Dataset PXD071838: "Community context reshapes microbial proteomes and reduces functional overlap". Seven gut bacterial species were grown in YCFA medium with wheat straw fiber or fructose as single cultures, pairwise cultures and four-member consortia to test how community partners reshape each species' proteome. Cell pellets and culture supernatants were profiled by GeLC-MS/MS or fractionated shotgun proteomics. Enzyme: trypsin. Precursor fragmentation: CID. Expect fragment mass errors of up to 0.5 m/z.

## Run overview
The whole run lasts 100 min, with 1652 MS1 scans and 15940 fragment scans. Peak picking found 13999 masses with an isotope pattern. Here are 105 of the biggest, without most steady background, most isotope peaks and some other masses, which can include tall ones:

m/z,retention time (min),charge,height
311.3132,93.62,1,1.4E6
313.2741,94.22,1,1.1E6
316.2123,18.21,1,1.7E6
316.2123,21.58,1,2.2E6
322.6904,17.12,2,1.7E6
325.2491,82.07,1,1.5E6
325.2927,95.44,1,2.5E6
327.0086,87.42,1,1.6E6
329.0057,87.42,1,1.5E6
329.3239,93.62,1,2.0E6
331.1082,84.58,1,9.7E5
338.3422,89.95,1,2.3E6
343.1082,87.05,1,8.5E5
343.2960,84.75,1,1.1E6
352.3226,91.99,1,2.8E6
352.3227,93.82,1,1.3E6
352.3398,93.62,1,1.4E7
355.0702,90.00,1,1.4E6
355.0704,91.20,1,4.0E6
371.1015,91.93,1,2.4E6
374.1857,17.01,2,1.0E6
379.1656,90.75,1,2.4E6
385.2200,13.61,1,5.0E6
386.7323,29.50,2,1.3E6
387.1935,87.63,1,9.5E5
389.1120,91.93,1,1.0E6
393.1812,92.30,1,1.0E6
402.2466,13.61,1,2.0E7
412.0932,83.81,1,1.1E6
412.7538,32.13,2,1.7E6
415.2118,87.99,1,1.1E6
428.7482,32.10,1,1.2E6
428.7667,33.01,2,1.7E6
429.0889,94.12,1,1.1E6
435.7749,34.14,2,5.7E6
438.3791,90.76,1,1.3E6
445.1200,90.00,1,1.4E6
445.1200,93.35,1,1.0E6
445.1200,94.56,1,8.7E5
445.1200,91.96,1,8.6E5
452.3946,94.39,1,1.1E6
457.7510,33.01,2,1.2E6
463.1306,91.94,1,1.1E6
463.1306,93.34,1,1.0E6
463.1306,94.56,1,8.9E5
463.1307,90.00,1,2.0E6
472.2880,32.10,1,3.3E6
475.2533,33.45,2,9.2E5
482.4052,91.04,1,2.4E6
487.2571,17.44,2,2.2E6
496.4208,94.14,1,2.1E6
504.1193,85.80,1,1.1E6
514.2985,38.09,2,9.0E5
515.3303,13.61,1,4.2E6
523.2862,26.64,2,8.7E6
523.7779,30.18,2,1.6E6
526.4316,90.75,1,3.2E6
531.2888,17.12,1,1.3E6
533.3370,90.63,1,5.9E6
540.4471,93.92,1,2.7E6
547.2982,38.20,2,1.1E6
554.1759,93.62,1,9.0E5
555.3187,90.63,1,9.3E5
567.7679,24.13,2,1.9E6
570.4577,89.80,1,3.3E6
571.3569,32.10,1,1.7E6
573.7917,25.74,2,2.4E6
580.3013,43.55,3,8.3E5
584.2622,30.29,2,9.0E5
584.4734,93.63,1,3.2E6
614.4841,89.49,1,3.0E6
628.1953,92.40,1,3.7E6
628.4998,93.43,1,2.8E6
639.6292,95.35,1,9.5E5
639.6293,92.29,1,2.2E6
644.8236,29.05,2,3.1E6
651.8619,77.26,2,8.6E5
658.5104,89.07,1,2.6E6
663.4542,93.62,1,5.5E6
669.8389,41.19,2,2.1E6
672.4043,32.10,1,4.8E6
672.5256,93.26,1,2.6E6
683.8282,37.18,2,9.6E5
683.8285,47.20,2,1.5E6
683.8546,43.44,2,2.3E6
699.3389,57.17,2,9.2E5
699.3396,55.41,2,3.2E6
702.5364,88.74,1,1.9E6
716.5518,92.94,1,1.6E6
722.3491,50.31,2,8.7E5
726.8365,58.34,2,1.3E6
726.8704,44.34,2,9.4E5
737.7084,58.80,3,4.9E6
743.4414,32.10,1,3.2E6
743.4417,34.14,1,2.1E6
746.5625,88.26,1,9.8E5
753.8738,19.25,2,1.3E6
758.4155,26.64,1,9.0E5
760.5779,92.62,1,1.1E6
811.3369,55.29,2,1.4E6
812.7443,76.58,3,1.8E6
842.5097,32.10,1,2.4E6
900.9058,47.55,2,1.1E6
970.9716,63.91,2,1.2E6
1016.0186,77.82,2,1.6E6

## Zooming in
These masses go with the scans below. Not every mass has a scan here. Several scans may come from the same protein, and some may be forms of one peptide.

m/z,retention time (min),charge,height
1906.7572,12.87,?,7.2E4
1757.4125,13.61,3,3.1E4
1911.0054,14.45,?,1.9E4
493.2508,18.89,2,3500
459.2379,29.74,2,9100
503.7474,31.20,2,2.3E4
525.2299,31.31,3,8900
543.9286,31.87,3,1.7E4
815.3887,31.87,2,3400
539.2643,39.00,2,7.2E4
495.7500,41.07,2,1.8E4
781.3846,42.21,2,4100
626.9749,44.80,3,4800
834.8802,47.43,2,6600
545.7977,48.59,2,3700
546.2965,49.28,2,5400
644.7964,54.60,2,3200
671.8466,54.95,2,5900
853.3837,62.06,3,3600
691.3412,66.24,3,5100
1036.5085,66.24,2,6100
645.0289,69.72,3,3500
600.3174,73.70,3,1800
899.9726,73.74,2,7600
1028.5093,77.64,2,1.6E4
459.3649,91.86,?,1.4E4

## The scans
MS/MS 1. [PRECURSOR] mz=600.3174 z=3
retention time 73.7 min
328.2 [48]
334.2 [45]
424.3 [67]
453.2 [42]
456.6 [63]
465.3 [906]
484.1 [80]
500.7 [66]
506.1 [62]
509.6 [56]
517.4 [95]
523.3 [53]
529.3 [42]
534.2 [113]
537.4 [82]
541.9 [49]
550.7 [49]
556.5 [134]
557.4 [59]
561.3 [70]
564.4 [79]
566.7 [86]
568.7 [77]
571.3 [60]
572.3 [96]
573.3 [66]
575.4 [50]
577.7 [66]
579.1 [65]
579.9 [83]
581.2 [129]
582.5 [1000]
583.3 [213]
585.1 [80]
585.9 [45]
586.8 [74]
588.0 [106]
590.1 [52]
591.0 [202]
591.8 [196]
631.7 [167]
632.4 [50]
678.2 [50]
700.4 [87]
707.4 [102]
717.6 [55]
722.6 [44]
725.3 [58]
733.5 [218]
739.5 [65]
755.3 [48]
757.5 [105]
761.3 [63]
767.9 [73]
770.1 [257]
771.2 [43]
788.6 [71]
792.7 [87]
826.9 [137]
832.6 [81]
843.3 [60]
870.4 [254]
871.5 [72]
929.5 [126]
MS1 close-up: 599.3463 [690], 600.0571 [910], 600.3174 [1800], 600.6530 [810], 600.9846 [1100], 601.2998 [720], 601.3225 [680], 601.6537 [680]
Peptide candidates:
1. FLYLYGLPVSENEVR [99%]
Protein: Leucyl aminopeptidase (Aminopeptidase T) (SAMN02745229_00281, A0A1M5QEV9, Butyrivibrio fibrisolvens)
Fragment assignments: 465.3 [y8^2], 770.1 [y13^2], 870.4 [b7], 733.5 [y6], 826.9 [y14^2], 929.5 [y8], 534.2 [b9^2], 757.5 [b6], 517.4 [y4], 700.4 [b5], 537.4 [b4], 832.6 [y7], 871.5 [b7 isotope], 424.3 [b3]

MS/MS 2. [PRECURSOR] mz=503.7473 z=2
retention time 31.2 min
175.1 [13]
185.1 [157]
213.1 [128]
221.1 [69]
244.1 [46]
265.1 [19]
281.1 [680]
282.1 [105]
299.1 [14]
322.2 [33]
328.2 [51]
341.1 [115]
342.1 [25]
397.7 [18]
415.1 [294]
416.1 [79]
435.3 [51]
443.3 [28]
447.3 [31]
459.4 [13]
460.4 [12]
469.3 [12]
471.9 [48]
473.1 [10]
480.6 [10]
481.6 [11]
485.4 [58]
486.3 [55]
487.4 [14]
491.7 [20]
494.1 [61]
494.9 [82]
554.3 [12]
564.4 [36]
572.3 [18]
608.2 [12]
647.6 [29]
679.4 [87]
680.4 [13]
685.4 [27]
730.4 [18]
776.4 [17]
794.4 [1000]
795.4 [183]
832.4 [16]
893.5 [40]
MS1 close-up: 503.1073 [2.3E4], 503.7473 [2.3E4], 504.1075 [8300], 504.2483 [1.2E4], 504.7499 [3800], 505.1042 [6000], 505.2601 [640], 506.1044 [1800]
Peptide candidates:
1. LVDDEIM[Oxidation]R [99%]
Protein: Leucyl aminopeptidase (Aminopeptidase T) (SAMN02745229_00281, A0A1M5QEV9, Butyrivibrio fibrisolvens)
Fragment assignments: 794.4 [y6], 795.4 [y6 isotope], 185.1 [a2], 213.1 [b2], 679.4 [y5], 494.9 [precursor-H2O^2], 435.3 [y3], 328.2 [b3], 893.5 [y7], 564.4 [y4], 322.2 [y2], 447.3 [y7^2], 443.3 [b4], 685.4 [b6], 572.3 [b5], 832.4 [b7], 680.4 [y5 isotope]

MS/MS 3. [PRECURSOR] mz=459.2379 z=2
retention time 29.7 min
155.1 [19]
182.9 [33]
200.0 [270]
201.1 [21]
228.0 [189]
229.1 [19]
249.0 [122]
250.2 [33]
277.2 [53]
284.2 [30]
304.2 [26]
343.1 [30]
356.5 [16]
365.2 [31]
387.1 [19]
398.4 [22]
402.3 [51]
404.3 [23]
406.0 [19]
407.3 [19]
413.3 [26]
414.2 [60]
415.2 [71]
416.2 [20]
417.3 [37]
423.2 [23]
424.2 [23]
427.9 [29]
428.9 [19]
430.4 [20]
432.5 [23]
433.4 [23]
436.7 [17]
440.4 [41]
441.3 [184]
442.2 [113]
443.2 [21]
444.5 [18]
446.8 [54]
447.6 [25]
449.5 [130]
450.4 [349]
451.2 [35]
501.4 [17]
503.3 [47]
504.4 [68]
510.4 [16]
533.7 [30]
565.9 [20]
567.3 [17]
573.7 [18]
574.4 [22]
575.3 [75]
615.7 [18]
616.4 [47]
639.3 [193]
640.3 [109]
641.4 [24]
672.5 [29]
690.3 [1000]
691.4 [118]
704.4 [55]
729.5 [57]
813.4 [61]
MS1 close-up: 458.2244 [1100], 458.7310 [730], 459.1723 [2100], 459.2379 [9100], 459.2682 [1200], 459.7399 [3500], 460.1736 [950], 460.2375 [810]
Peptide candidates:
1. NIDASLER [99%]
Protein: Sulfate permease, SulP family (SAMN02745229_03108, A0A1M6BAC1, Butyrivibrio fibrisolvens)
Fragment assignments: 690.3 [y6], 450.4 [precursor-H2O^2], 200.0 [a2], 228.0 [b2], 691.4 [y6 isotope], 575.3 [y5], 504.4 [y4], 414.2 [b4], 417.3 [y3], 343.1 [b3], 304.2 [y2]

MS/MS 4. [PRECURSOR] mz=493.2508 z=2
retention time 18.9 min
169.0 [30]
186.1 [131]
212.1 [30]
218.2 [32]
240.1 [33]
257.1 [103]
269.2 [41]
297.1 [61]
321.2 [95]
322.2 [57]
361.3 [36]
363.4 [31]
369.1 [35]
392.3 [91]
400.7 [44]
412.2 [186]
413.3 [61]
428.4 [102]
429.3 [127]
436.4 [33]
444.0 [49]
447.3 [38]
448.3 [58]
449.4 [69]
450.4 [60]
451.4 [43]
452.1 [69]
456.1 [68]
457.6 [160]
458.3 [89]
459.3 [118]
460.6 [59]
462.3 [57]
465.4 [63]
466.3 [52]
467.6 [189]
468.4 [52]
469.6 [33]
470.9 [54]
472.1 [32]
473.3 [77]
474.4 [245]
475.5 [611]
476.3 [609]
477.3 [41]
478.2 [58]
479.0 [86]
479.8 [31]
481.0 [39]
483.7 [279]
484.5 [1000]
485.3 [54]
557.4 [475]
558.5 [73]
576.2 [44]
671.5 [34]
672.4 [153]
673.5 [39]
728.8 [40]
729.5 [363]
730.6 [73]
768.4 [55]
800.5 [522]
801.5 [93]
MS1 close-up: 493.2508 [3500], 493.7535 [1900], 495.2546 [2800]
Peptide candidates:
1. ANAGDPEIAK [99%]
Protein: D-3-phosphoglycerate dehydrogenase (SAMN02745229_00406, A0A1M5SUT6, Butyrivibrio fibrisolvens)
Fragment assignments: 484.5 [precursor-H2O^2], 800.5 [y8], 557.4 [y5], 729.5 [y7], 412.2 [b5-NH3], 672.4 [y6], 186.1 [b2], 429.3 [b5], 257.1 [b3], 801.5 [y8 isotope], 558.5 [y5 isotope], 730.6 [y7 isotope], 413.3 [b5-NH3 isotope], 297.1 [b4-NH3], 768.4 [b8], 673.5 [y6 isotope], 240.1 [b3-NH3], 218.2 [y2], 169.0 [b2-NH3]

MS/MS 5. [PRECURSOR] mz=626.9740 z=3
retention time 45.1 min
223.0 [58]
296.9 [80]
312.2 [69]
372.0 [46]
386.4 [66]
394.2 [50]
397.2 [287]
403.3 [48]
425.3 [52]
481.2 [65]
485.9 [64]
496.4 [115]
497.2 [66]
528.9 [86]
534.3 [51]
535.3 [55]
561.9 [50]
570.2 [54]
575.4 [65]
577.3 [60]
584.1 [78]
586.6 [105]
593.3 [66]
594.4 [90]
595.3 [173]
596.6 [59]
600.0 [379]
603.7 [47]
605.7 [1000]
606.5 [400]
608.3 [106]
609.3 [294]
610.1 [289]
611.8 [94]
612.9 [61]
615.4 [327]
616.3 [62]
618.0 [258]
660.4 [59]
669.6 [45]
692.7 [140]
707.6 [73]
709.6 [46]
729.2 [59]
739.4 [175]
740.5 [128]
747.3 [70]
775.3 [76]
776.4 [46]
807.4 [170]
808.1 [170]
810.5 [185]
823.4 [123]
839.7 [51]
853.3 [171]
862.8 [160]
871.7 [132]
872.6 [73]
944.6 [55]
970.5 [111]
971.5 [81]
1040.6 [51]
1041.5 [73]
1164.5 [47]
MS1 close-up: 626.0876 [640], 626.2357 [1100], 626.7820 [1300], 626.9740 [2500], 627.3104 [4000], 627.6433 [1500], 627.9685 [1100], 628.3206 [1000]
Peptide candidates:
1. HQTEVIDM[Oxidation]VANEAIHR [99%]
Protein: Leucyl aminopeptidase (Aminopeptidase T) (SAMN02745229_00281, A0A1M5QEV9, Butyrivibrio fibrisolvens)
Fragment assignments: 810.5 [y7], 739.4 [y6], 595.3 [b5], 853.3 [b15^2], 807.4 [y14^2], 692.7 [y12^2 or b12^2], 871.7 [y15^2], 823.4 [b7], 496.4 [y4], 970.5 [b8], 608.3 [y5-NH3], 586.6 [y10^2], 528.9 [y9^2], 971.5 [b8 isotope], 312.2 [y2], 485.9 [b8^2], 535.3 [b9^2], 425.3 [y3], 561.9 [b10-H2O^2]

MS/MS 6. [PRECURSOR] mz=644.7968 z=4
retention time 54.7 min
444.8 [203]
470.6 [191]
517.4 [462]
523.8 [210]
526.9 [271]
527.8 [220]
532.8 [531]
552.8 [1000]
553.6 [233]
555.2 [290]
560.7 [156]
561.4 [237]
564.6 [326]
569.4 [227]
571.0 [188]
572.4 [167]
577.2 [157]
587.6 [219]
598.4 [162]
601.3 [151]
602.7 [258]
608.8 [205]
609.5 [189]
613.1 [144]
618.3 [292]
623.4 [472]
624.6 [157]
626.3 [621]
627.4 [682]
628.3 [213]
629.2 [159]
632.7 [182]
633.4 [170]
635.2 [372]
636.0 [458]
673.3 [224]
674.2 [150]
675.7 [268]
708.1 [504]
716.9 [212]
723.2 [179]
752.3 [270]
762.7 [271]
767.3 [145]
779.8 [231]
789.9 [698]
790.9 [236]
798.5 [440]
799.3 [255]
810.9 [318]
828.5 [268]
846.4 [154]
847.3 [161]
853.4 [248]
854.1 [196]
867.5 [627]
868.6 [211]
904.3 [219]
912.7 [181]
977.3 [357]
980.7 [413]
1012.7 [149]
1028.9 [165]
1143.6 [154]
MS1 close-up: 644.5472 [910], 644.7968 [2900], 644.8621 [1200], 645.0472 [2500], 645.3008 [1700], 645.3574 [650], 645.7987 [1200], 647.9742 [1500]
Peptide candidates:
1. QSDFDHKQDM[Oxidation]ALYLDEAYLEK as its M+1 isotope [90%]
Protein: Leucyl aminopeptidase (Aminopeptidase T) (SAMN02745229_00281, A0A1M5QEV9, Butyrivibrio fibrisolvens)
Fragment assignments: 867.5 [y7], 532.8 [b13^3], 623.4 [y5], 798.5 [b13^2], 980.7 [y8], 977.3 [b16^2], 752.3 [y6], 716.9 [b12^2], 868.6 [y7 isotope], 912.7 [b15^2], 624.6 [y5 isotope], 1143.6 [y9], 1012.7 [b17^2]

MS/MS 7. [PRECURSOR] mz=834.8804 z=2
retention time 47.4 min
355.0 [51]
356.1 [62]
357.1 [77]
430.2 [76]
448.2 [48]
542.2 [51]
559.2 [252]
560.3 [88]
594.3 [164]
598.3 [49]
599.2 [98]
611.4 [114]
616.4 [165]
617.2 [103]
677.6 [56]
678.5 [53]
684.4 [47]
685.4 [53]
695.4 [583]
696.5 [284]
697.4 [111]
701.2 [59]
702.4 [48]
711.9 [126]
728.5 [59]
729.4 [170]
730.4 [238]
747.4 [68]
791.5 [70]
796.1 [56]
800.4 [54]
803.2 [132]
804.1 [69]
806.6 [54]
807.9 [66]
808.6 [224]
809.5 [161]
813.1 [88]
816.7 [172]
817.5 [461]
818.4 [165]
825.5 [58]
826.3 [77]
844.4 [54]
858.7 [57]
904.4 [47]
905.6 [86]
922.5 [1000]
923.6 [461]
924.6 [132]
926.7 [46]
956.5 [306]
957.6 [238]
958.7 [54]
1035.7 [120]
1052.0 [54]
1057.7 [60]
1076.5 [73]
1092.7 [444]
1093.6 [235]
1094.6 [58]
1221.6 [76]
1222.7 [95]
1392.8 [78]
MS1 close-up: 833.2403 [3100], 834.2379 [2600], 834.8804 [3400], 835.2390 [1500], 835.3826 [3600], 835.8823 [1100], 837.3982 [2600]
Peptide candidates:
1. EFGNEGINITDM[Oxidation]ANK [99%]
Protein: D-3-phosphoglycerate dehydrogenase (SAMN02745229_00406, A0A1M5SUT6, Butyrivibrio fibrisolvens)
Fragment assignments: 922.5 [y8], 695.4 [y6], 923.6 [y8 isotope], 1092.7 [y10], 956.5 [b9-H2O], 696.5 [y6 isotope], 559.2 [b5-H2O], 730.4 [b7-NH3], 1093.6 [y10 isotope], 808.6 [y7], 729.4 [b7-H2O], 616.4 [b6-H2O], 594.3 [y5], 1035.7 [y9], 611.4 [y11^2], 905.6 [y8-NH3], 1392.8 [y13], 430.2 [b4-H2O], 1221.6 [y11], 791.5 [y7-NH3], 747.4 [b7], 1057.7 [b10-H2O], 844.4 [b8-NH3], 448.2 [b4], 904.4 [y8-H2O]

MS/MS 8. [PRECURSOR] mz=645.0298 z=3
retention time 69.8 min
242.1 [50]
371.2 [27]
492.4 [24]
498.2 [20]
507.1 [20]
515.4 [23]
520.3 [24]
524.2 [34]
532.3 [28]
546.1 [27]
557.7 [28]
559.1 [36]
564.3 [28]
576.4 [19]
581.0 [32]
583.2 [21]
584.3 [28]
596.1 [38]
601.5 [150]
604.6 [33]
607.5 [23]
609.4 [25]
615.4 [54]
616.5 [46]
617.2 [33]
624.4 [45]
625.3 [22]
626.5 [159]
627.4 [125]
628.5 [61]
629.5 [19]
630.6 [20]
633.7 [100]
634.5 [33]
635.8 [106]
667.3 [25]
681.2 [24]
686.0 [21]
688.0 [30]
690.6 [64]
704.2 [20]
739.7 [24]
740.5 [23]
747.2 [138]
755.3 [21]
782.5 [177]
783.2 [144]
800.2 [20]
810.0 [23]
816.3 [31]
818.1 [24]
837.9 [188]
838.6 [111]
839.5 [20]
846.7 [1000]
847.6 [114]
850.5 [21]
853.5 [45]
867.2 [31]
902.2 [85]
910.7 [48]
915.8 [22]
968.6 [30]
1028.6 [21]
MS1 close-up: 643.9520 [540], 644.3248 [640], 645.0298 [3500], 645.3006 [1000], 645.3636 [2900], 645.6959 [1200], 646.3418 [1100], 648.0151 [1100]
Peptide candidates:
1. IQQALIDALDLGDHAVIK [99%]
Protein: Leucyl aminopeptidase (Aminopeptidase T) (SAMN02745229_00281, A0A1M5QEV9, Butyrivibrio fibrisolvens)
Fragment assignments: 846.7 [y16^2], 782.5 [b7 or y15^2], 626.5 [b12^2], 601.5 [y17-H2O^3], 747.2 [y14^2], 633.7 [y12^2], 690.6 [y13^2], 910.7 [y17^2], 853.5 [b8], 667.3 [b6]

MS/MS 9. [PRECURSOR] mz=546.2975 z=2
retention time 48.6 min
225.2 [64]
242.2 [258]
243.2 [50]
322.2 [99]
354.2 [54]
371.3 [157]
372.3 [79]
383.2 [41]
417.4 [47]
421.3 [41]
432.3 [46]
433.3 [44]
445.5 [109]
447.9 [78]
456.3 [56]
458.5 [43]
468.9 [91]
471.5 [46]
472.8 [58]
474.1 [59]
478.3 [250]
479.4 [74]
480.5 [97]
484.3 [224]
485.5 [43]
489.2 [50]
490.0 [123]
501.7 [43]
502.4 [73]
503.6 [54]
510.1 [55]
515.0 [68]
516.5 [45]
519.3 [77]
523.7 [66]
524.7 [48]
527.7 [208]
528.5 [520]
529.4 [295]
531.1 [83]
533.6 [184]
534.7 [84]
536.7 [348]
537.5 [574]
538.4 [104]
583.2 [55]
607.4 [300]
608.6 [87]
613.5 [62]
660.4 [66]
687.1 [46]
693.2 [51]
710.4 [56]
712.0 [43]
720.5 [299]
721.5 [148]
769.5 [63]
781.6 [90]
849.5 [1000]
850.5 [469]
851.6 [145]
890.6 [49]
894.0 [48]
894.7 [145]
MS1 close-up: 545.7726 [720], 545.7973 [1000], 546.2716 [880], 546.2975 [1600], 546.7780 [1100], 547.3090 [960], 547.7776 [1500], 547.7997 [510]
Peptide candidates:
1. LQEIEGVFR as its M+1 isotope [99%]
Protein: D-3-phosphoglycerate dehydrogenase (SAMN02745229_00406, A0A1M5SUT6, Butyrivibrio fibrisolvens)
Fragment assignments: 849.5 [y7], 850.5 [y7 isotope], 536.7 [precursor-H2O^2], 607.4 [y5], 720.5 [y6], 242.2 [b2], 478.3 [y4], 484.3 [b4], 371.3 [b3], 721.5 [y6 isotope], 322.2 [y2], 480.5 [y8-H2O^2], 608.6 [y5 isotope], 479.4 [y4 isotope], 225.2 [b2-NH3], 769.5 [b7], 613.5 [b5], 354.2 [b3-NH3], 485.5 [b4 isotope], 421.3 [y3]

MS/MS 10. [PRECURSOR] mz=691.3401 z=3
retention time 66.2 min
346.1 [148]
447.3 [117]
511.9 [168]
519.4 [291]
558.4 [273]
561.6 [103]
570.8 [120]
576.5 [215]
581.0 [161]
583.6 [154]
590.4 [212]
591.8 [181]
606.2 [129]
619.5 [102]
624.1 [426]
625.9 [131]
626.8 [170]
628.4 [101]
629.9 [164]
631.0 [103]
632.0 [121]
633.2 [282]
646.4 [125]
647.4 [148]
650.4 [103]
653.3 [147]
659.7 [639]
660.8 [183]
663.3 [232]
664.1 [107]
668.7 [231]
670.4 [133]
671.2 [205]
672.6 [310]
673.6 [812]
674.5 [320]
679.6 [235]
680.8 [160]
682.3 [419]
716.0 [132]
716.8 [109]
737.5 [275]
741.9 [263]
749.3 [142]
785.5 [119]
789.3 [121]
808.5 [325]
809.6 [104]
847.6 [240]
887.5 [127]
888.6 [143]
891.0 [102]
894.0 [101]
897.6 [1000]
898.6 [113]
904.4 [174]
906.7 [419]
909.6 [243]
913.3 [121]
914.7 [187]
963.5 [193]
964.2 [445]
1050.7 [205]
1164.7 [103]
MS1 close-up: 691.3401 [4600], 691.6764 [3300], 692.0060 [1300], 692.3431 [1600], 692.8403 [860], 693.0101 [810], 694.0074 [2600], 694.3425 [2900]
Peptide candidates:
1. FIDSLSEEELTAM[Oxidation]AGTLTK [99%]
Protein: Leucyl aminopeptidase (Aminopeptidase T) (SAMN02745229_00281, A0A1M5QEV9, Butyrivibrio fibrisolvens)
Fragment assignments: 897.6 [y17-H2O^2], 659.7 [b12-H2O^2], 624.1 [b11-H2O^2], 906.7 [y17^2], 808.5 [y8], 519.4 [y5], 737.5 [y7], 741.9 [b13^2], 909.6 [y9], 847.6 [b16-H2O^2], 576.5 [b5 or y11^2], 590.4 [y6], 511.9 [y10^2], 749.3 [y14^2], 913.3 [b17^2], 809.6 [y8 isotope]

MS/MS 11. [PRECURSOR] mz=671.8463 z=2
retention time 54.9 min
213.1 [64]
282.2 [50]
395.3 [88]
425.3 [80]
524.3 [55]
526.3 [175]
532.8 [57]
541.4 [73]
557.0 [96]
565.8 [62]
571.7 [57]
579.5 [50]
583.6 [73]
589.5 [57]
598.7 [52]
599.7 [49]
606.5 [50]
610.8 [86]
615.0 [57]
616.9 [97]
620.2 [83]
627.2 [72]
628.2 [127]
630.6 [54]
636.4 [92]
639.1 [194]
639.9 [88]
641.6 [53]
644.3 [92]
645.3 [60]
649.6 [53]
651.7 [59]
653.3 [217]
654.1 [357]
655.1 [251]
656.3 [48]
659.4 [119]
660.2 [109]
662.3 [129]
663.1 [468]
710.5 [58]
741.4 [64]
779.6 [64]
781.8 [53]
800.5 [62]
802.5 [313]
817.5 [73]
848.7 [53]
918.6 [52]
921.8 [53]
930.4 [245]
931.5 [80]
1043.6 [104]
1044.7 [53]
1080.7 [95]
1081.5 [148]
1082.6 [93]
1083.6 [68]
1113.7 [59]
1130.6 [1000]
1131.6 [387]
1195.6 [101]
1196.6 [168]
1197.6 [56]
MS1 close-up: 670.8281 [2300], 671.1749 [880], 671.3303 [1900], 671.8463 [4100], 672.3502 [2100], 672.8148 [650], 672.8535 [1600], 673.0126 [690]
Peptide candidates:
1. LVSLQFETYDK [99%]
Protein: Leucyl aminopeptidase (Aminopeptidase T) (SAMN02745229_00281, A0A1M5QEV9, Butyrivibrio fibrisolvens)
Fragment assignments: 1130.6 [y9], 663.1 [precursor-H2O^2], 1131.6 [y9 isotope], 802.5 [y6], 930.4 [y7], 526.3 [y4], 1196.6 [b10], 1081.5 [b9], 1043.6 [y8], 557.0 [y9-H2O^2], 1082.6 [b9 isotope], 395.3 [b4-H2O], 931.5 [y7 isotope], 425.3 [y3], 541.4 [b5], 817.5 [b7], 213.1 [b2], 565.8 [y9^2], 800.5 [b7-NH3], 1197.6 [b10 isotope], 524.3 [b5-NH3], 1044.7 [y8 isotope], 918.6 [b8], 282.2 [b3-H2O]

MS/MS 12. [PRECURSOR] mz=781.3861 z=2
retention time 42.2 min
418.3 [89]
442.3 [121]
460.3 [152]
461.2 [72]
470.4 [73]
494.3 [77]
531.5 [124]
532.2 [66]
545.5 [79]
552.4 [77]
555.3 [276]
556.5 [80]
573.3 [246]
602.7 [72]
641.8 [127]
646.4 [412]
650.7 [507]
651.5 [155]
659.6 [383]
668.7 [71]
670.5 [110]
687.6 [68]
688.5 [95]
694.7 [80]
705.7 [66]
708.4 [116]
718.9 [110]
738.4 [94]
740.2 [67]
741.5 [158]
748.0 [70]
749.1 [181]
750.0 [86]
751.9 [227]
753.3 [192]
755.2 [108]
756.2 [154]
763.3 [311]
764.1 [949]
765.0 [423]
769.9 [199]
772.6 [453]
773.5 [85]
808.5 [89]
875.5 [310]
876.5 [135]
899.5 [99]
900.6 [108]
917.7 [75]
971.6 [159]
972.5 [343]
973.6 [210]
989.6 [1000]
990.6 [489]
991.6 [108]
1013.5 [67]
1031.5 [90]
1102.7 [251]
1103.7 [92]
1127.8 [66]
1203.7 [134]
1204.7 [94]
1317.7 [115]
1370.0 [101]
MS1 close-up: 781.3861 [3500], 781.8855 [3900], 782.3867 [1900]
Peptide candidates:
1. MINTLNTQDLNER [99%]
Protein: Leucyl aminopeptidase (Aminopeptidase T) (SAMN02745229_00281, A0A1M5QEV9, Butyrivibrio fibrisolvens)
Fragment assignments: 989.6 [y8], 990.6 [y8 isotope], 772.6 [precursor-H2O^2], 646.4 [y5], 659.6 [y11^2], 972.5 [y8-NH3], 875.5 [y7], 555.3 [b5-H2O], 1102.7 [y9], 573.3 [b5], 973.6 [y8-NH3 isotope], 460.3 [b4], 876.5 [y7 isotope], 1203.7 [y10], 531.5 [y4], 442.3 [b4-H2O], 1317.7 [y11], 899.5 [b8-NH3], 1204.7 [y10 isotope], 1103.7 [y9 isotope], 1031.5 [b9], 418.3 [y3], 556.5 [b5-H2O isotope], 545.5 [a5], 687.6 [b6], 1013.5 [b9-H2O], 1127.8 [b10-NH3]

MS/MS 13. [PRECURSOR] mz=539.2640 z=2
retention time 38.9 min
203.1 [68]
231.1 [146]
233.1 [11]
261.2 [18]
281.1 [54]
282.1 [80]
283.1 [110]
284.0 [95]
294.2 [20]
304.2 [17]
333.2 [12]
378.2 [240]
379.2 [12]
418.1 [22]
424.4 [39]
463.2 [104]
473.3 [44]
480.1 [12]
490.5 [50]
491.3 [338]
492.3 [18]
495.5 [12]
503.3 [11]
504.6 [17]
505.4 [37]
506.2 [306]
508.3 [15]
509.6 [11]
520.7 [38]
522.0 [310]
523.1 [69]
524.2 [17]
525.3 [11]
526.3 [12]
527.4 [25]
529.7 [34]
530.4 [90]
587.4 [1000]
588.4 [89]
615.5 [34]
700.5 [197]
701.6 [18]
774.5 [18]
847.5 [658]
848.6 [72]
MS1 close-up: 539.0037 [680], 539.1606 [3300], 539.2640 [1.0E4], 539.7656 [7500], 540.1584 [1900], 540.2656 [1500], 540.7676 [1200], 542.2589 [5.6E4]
Peptide candidates:
1. TEFLPGEER [99%]
Protein: Leucyl aminopeptidase (Aminopeptidase T) (SAMN02745229_00281, A0A1M5QEV9, Butyrivibrio fibrisolvens)
Fragment assignments: 587.4 [y5], 847.5 [y7], 491.3 [b4], 378.2 [b3], 700.5 [y6], 231.1 [b2], 463.2 [a4], 530.4 [precursor-H2O^2], 848.6 [y7 isotope], 203.1 [a2], 424.4 [y7^2], 294.2 [y5^2], 492.3 [b4 isotope], 701.6 [y6 isotope], 379.2 [b3 isotope]

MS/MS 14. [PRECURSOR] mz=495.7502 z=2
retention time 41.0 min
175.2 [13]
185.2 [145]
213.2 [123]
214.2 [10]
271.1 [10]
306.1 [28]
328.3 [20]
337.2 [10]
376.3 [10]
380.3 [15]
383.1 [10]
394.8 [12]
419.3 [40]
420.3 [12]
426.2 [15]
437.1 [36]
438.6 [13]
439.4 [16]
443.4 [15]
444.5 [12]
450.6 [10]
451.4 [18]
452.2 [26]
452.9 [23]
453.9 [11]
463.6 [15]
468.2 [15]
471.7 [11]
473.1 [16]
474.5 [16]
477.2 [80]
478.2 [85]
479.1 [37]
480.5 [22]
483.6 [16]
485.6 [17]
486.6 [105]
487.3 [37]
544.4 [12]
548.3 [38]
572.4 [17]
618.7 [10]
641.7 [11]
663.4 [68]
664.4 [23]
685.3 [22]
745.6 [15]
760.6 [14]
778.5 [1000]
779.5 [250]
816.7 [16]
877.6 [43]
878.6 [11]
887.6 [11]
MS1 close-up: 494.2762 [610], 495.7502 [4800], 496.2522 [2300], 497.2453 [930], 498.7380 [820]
Compared with scan 2, this peptide measures about 15.99 Da lighter. Recurring here: scan 2's b2, b3 and b6. Shifted by that mass: that scan's y2 to 306.1, y3 to 419.3, y4 to 548.3, y5 to 663.4, y6 to 778.5.
Peptide candidates:
1. LVDDEIMR [99%]
Protein: Leucyl aminopeptidase (Aminopeptidase T) (SAMN02745229_00281, A0A1M5QEV9, Butyrivibrio fibrisolvens)
Fragment assignments: 778.5 [y6], 779.5 [y6 isotope], 185.2 [a2], 213.2 [b2], 486.6 [precursor-H2O^2], 663.4 [y5], 877.6 [y7], 419.3 [y3], 548.3 [y4], 306.1 [y2], 664.4 [y5 isotope], 685.3 [b6], 328.3 [b3], 420.3 [y3 isotope], 878.6 [y7 isotope]

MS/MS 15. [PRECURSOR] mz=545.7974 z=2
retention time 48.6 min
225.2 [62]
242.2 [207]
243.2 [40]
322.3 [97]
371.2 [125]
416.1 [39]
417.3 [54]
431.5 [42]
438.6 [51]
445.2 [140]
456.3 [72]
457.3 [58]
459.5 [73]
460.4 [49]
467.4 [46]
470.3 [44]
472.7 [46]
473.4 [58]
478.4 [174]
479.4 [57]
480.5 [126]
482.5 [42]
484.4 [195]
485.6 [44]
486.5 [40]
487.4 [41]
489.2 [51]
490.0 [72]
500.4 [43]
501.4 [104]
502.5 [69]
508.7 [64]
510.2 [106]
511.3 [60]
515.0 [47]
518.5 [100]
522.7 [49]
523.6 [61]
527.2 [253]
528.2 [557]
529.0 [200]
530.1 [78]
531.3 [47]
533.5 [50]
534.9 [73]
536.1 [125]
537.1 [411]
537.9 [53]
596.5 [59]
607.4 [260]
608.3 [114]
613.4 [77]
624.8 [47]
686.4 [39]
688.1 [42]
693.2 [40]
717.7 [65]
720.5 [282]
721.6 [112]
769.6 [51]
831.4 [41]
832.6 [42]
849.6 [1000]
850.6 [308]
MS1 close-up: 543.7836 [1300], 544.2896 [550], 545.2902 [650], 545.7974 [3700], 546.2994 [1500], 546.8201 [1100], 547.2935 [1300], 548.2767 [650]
Peptide candidates:
1. LQEIEGVFR [99%]
Protein: D-3-phosphoglycerate dehydrogenase (SAMN02745229_00406, A0A1M5SUT6, Butyrivibrio fibrisolvens)
Fragment assignments: 849.6 [y7], 537.1 [precursor-H2O^2], 850.6 [y7 isotope], 720.5 [y6], 607.4 [y5], 242.2 [b2], 484.4 [b4], 478.4 [y4], 480.5 [y8-H2O^2], 371.2 [b3], 608.3 [y5 isotope], 721.6 [y6 isotope], 322.3 [y2], 613.4 [b5], 225.2 [b2-NH3], 479.4 [y4 isotope], 769.6 [b7], 467.4 [b4-NH3], 831.4 [y7-H2O]

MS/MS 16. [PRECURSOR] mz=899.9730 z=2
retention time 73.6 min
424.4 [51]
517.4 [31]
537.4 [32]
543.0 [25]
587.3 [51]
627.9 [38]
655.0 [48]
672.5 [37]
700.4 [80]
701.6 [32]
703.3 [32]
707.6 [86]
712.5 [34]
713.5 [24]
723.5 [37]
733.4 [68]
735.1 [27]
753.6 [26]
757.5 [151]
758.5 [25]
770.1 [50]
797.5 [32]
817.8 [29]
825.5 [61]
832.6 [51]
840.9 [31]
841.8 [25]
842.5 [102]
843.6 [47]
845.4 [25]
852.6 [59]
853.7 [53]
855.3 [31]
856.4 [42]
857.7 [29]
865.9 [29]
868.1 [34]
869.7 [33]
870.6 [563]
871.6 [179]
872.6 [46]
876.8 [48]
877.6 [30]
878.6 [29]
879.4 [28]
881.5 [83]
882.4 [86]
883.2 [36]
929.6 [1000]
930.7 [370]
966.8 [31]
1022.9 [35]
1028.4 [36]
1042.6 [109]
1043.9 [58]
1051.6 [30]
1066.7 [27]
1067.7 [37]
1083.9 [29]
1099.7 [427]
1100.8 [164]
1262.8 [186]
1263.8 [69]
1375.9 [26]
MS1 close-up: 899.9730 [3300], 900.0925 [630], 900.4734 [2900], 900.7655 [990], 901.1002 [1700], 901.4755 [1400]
The same neutral mass as scan 1, at another charge and at about the same time. Recurring here: scan 1's b5, b6, b7, y4, y6, y7, y8 and y13^2.
Peptide candidates:
1. FLYLYGLPVSENEVR [99%]
Protein: Leucyl aminopeptidase (Aminopeptidase T) (SAMN02745229_00281, A0A1M5QEV9, Butyrivibrio fibrisolvens)
Fragment assignments: 929.6 [y8], 870.6 [b7], 1099.7 [y10], 930.7 [y8 isotope], 1262.8 [y11], 871.6 [b7 isotope], 1100.8 [y10 isotope], 757.5 [b6], 1042.6 [y9], 842.5 [a7], 700.4 [b5], 1263.8 [y11 isotope], 733.4 [y6], 852.6 [b7-H2O], 424.4 [b3], 832.6 [y7], 770.1 [y13^2], 672.5 [a5], 701.6 [b5 isotope], 537.4 [b4], 517.4 [y4], 1066.7 [b9], 1375.9 [y12], 758.5 [b6 isotope]

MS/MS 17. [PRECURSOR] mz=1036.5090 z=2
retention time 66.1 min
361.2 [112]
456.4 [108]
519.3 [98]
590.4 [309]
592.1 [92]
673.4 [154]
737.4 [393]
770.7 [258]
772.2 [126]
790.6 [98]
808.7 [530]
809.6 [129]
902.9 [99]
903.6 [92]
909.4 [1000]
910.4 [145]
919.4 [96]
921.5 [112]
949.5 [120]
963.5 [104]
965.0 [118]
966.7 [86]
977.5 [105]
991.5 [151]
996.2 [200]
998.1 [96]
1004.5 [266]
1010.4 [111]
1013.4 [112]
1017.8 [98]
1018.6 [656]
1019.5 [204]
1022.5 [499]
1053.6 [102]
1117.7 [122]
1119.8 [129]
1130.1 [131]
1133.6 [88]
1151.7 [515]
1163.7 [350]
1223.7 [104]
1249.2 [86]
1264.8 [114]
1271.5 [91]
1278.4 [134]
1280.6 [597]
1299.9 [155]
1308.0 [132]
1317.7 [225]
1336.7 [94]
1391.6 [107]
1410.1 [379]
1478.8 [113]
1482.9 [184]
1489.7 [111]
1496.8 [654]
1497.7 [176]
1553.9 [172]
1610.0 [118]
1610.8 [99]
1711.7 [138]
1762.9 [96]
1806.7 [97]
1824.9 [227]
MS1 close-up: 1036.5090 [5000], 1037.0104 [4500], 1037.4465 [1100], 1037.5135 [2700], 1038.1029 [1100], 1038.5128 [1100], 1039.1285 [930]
The same neutral mass as scan 10, in a different charge state and at about the same time. Shared peaks include that scan's y5, y6, y7, y8 and y9.
Peptide candidates:
1. FIDSLSEEELTAM[Oxidation]AGTLTK [99%]
Protein: Leucyl aminopeptidase (Aminopeptidase T) (SAMN02745229_00281, A0A1M5QEV9, Butyrivibrio fibrisolvens)
Fragment assignments: 909.4 [y9], 1496.8 [y14], 1280.6 [y12], 808.7 [y8], 1151.7 [y11], 1022.5 [y10], 737.4 [y7], 1410.1 [y13], 1163.7 [b10], 590.4 [y6], 1004.5 [y10-H2O], 1824.9 [b17], 1317.7 [b12-H2O], 1482.9 [b13], 1497.7 [y14 isotope], 1553.9 [b14], 910.4 [y9 isotope], 1711.7 [b16], 809.6 [y8 isotope], 1610.0 [y15], 1264.8 [b11], 1478.8 [y14-H2O], 361.2 [y3], 921.5 [b8], 790.6 [y8-H2O], 519.3 [y5], 903.6 [b8-H2O], 1133.6 [y11-H2O]

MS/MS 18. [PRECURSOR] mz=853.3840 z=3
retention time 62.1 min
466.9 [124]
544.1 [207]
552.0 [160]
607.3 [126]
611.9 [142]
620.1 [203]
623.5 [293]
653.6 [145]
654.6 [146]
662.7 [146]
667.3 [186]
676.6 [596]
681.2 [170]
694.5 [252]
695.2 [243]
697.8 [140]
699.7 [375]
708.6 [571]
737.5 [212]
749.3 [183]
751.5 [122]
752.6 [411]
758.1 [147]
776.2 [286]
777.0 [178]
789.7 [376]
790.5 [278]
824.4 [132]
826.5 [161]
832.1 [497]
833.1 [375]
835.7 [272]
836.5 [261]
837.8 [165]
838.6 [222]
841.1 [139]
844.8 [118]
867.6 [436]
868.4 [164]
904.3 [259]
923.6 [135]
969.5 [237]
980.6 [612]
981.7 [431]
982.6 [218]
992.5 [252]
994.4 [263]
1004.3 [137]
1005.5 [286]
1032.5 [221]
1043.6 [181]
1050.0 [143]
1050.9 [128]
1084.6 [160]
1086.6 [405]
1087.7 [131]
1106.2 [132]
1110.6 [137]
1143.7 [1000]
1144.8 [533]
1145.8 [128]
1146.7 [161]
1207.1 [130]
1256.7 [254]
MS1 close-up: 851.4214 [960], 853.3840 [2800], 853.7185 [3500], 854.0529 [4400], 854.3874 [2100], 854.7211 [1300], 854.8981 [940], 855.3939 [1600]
Peptide candidates:
1. [Gln->pyro-Glu]-QSDFDHKQDM[Oxidation]ALYLDEAYLEK [99%]
Protein: Leucyl aminopeptidase (Aminopeptidase T) (SAMN02745229_00281, A0A1M5QEV9, Butyrivibrio fibrisolvens)
Fragment assignments: 1143.7 [y9], 980.6 [y8], 708.6 [b12^2], 1144.8 [y9 isotope], 867.6 [y7], 981.7 [y8 isotope], 752.6 [y6], 789.7 [b13^2], 623.5 [y5], 904.3 [b15^2], 1256.7 [y10], 969.5 [b8], 868.4 [y7 isotope], 1084.6 [b9], 1050.0 [y17^2], 1004.3 [b17^2], 923.6 [y15^2], 824.4 [b7-NH3]

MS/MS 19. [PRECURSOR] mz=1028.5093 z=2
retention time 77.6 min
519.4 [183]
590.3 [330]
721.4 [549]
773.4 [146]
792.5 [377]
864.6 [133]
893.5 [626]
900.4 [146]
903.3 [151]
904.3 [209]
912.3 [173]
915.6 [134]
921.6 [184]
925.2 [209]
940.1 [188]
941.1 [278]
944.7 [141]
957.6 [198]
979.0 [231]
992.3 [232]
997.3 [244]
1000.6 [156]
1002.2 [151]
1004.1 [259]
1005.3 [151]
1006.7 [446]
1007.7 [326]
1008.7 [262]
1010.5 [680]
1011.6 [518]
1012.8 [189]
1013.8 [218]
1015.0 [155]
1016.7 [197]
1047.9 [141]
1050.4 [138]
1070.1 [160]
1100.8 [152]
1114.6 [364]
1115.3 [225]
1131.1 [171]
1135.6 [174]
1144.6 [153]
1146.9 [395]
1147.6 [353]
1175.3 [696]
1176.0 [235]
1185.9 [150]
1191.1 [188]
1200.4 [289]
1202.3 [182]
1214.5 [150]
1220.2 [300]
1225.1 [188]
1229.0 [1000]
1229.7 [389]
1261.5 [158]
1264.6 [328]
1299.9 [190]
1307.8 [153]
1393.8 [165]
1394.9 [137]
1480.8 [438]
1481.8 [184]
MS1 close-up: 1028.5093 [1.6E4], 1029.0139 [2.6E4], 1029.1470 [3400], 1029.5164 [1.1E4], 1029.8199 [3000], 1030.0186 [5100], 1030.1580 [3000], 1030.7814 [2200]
Relative to scan 10, the neutral mass is about 15.99 Da lighter. Recurring here: that scan's y5 and y6. Shifted by that mass: that scan's y7 to 721.4, y9 to 893.5.
Peptide candidates:
1. FIDSLSEEELTAMAGTLTK [99%]
Protein: Leucyl aminopeptidase (Aminopeptidase T) (SAMN02745229_00281, A0A1M5QEV9, Butyrivibrio fibrisolvens)
Fragment assignments: 893.5 [y9], 721.4 [y7], 1006.7 [y10], 1480.8 [y14], 792.5 [y8 or b7], 590.3 [y6], 1264.6 [y12 or b11], 1007.7 [y10 isotope], 1481.8 [y14 isotope], 921.6 [b8], 519.4 [y5], 1135.6 [y11], 1393.8 [y13], 1050.4 [b9], 1394.9 [y13 isotope]

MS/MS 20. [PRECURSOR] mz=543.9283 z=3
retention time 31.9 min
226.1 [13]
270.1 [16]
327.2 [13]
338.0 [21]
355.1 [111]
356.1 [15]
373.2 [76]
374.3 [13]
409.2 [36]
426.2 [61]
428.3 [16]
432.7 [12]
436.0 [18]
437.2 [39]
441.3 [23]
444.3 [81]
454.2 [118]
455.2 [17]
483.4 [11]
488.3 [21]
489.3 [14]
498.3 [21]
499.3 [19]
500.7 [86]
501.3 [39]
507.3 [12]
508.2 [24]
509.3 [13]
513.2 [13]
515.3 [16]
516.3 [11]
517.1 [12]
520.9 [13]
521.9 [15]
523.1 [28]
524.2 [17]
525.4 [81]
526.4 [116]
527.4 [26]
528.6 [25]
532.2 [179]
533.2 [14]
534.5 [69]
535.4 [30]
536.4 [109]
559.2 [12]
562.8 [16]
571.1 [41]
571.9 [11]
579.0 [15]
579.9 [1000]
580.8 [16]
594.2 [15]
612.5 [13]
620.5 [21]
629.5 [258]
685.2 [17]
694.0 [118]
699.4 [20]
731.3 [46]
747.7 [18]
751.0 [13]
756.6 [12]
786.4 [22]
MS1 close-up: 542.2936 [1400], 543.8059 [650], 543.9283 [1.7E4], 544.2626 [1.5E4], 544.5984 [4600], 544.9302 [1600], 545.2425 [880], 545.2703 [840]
Peptide candidates:
1. ENEVSALRNEDPEK [99%]
Protein: Leucyl aminopeptidase (Aminopeptidase T) (SAMN02745229_00281, A0A1M5QEV9, Butyrivibrio fibrisolvens)
Fragment assignments: 579.9 [y10^2], 629.5 [y11^2 or b11^2], 694.0 [y12^2], 454.2 [b4-H2O], 355.1 [b3-H2O or y3-H2O], 536.4 [y9^2], 500.7 [y8^2], 444.3 [y7^2 or a4], 731.3 [y6], 488.3 [y4], 455.2 [b4-H2O isotope]

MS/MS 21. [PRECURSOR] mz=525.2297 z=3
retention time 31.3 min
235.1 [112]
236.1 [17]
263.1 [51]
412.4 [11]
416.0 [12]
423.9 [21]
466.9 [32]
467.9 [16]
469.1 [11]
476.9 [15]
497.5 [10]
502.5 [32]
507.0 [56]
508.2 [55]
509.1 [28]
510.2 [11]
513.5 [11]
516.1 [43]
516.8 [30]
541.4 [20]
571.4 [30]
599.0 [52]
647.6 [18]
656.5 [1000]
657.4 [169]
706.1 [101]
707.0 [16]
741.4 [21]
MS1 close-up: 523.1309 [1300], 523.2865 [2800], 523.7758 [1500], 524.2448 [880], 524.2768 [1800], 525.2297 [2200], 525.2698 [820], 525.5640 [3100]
Peptide candidates:
1. YVDDEEHDPDALR [99%]
Protein: Sulfate permease, SulP family (SAMN02745229_03108, A0A1M6BAC1, Butyrivibrio fibrisolvens)
Fragment assignments: 656.5 [y11^2], 235.1 [a2], 706.1 [y12^2], 599.0 [y10^2], 263.1 [b2], 502.5 [b8^2], 571.4 [y5]

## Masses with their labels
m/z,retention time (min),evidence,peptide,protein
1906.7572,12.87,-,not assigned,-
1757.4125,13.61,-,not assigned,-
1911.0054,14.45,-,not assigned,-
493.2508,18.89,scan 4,ANAGDPEIAK,D-3-phosphoglycerate dehydrogenase (A0A1M5SUT6)
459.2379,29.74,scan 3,NIDASLER,"Sulfate permease, SulP family (A0A1M6BAC1)"
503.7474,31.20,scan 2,LVDDEIM[Oxidation]R,Leucyl aminopeptidase (Aminopeptidase T) (A0A1M5QEV9)
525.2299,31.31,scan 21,YVDDEEHDPDALR,"Sulfate permease, SulP family (A0A1M6BAC1)"
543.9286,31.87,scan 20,ENEVSALRNEDPEK,Leucyl aminopeptidase (Aminopeptidase T) (A0A1M5QEV9)
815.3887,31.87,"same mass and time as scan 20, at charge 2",ENEVSALRNEDPEK,Leucyl aminopeptidase (Aminopeptidase T) (A0A1M5QEV9)
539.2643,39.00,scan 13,TEFLPGEER,Leucyl aminopeptidase (Aminopeptidase T) (A0A1M5QEV9)
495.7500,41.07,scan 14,LVDDEIMR,Leucyl aminopeptidase (Aminopeptidase T) (A0A1M5QEV9)
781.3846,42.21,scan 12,MINTLNTQDLNER,Leucyl aminopeptidase (Aminopeptidase T) (A0A1M5QEV9)
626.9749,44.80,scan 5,HQTEVIDM[Oxidation]VANEAIHR,Leucyl aminopeptidase (Aminopeptidase T) (A0A1M5QEV9)
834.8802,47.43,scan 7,EFGNEGINITDM[Oxidation]ANK,D-3-phosphoglycerate dehydrogenase (A0A1M5SUT6)
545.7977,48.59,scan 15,LQEIEGVFR,D-3-phosphoglycerate dehydrogenase (A0A1M5SUT6)
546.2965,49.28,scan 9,LQEIEGVFR as its M+1 isotope,D-3-phosphoglycerate dehydrogenase (A0A1M5SUT6)
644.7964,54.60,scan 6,QSDFDHKQDM[Oxidation]ALYLDEAYLEK as its M+1 isotope,Leucyl aminopeptidase (Aminopeptidase T) (A0A1M5QEV9)
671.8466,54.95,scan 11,LVSLQFETYDK,Leucyl aminopeptidase (Aminopeptidase T) (A0A1M5QEV9)
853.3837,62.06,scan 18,[Gln->pyro-Glu]-QSDFDHKQDM[Oxidation]ALYLDEAYLEK,Leucyl aminopeptidase (Aminopeptidase T) (A0A1M5QEV9)
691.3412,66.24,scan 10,FIDSLSEEELTAM[Oxidation]AGTLTK,Leucyl aminopeptidase (Aminopeptidase T) (A0A1M5QEV9)
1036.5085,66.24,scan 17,FIDSLSEEELTAM[Oxidation]AGTLTK,Leucyl aminopeptidase (Aminopeptidase T) (A0A1M5QEV9)
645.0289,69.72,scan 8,IQQALIDALDLGDHAVIK,Leucyl aminopeptidase (Aminopeptidase T) (A0A1M5QEV9)
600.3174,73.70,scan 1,FLYLYGLPVSENEVR,Leucyl aminopeptidase (Aminopeptidase T) (A0A1M5QEV9)
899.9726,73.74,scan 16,FLYLYGLPVSENEVR,Leucyl aminopeptidase (Aminopeptidase T) (A0A1M5QEV9)
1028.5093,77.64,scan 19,FIDSLSEEELTAMAGTLTK,Leucyl aminopeptidase (Aminopeptidase T) (A0A1M5QEV9)
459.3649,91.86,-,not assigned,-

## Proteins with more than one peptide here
- Scans 1, 2, 5, 6, 8, 10, 11, 12, 13, 14, 16, 17, 18, 19 and 20: 10 peptides of Leucyl aminopeptidase (Aminopeptidase T) (SAMN02745229_00281, A0A1M5QEV9, Butyrivibrio fibrisolvens). These scans cover residues 1-13, 40-50, 153-168, 191-205, 209-227, 284-304, 368-376, 413-430, 523-530 and 600-613 of its 666 residues.
- Scans 3 and 21: 2 peptides of Sulfate permease, SulP family (SAMN02745229_03108, A0A1M6BAC1, Butyrivibrio fibrisolvens). These scans cover residues 426-438 and 537-544 of its 549 residues.
- Scans 4, 7, 9 and 15: 3 peptides of D-3-phosphoglycerate dehydrogenase (SAMN02745229_00406, A0A1M5SUT6, Butyrivibrio fibrisolvens). These scans cover residues 110-119, 335-349 and 373-381 of its 389 residues.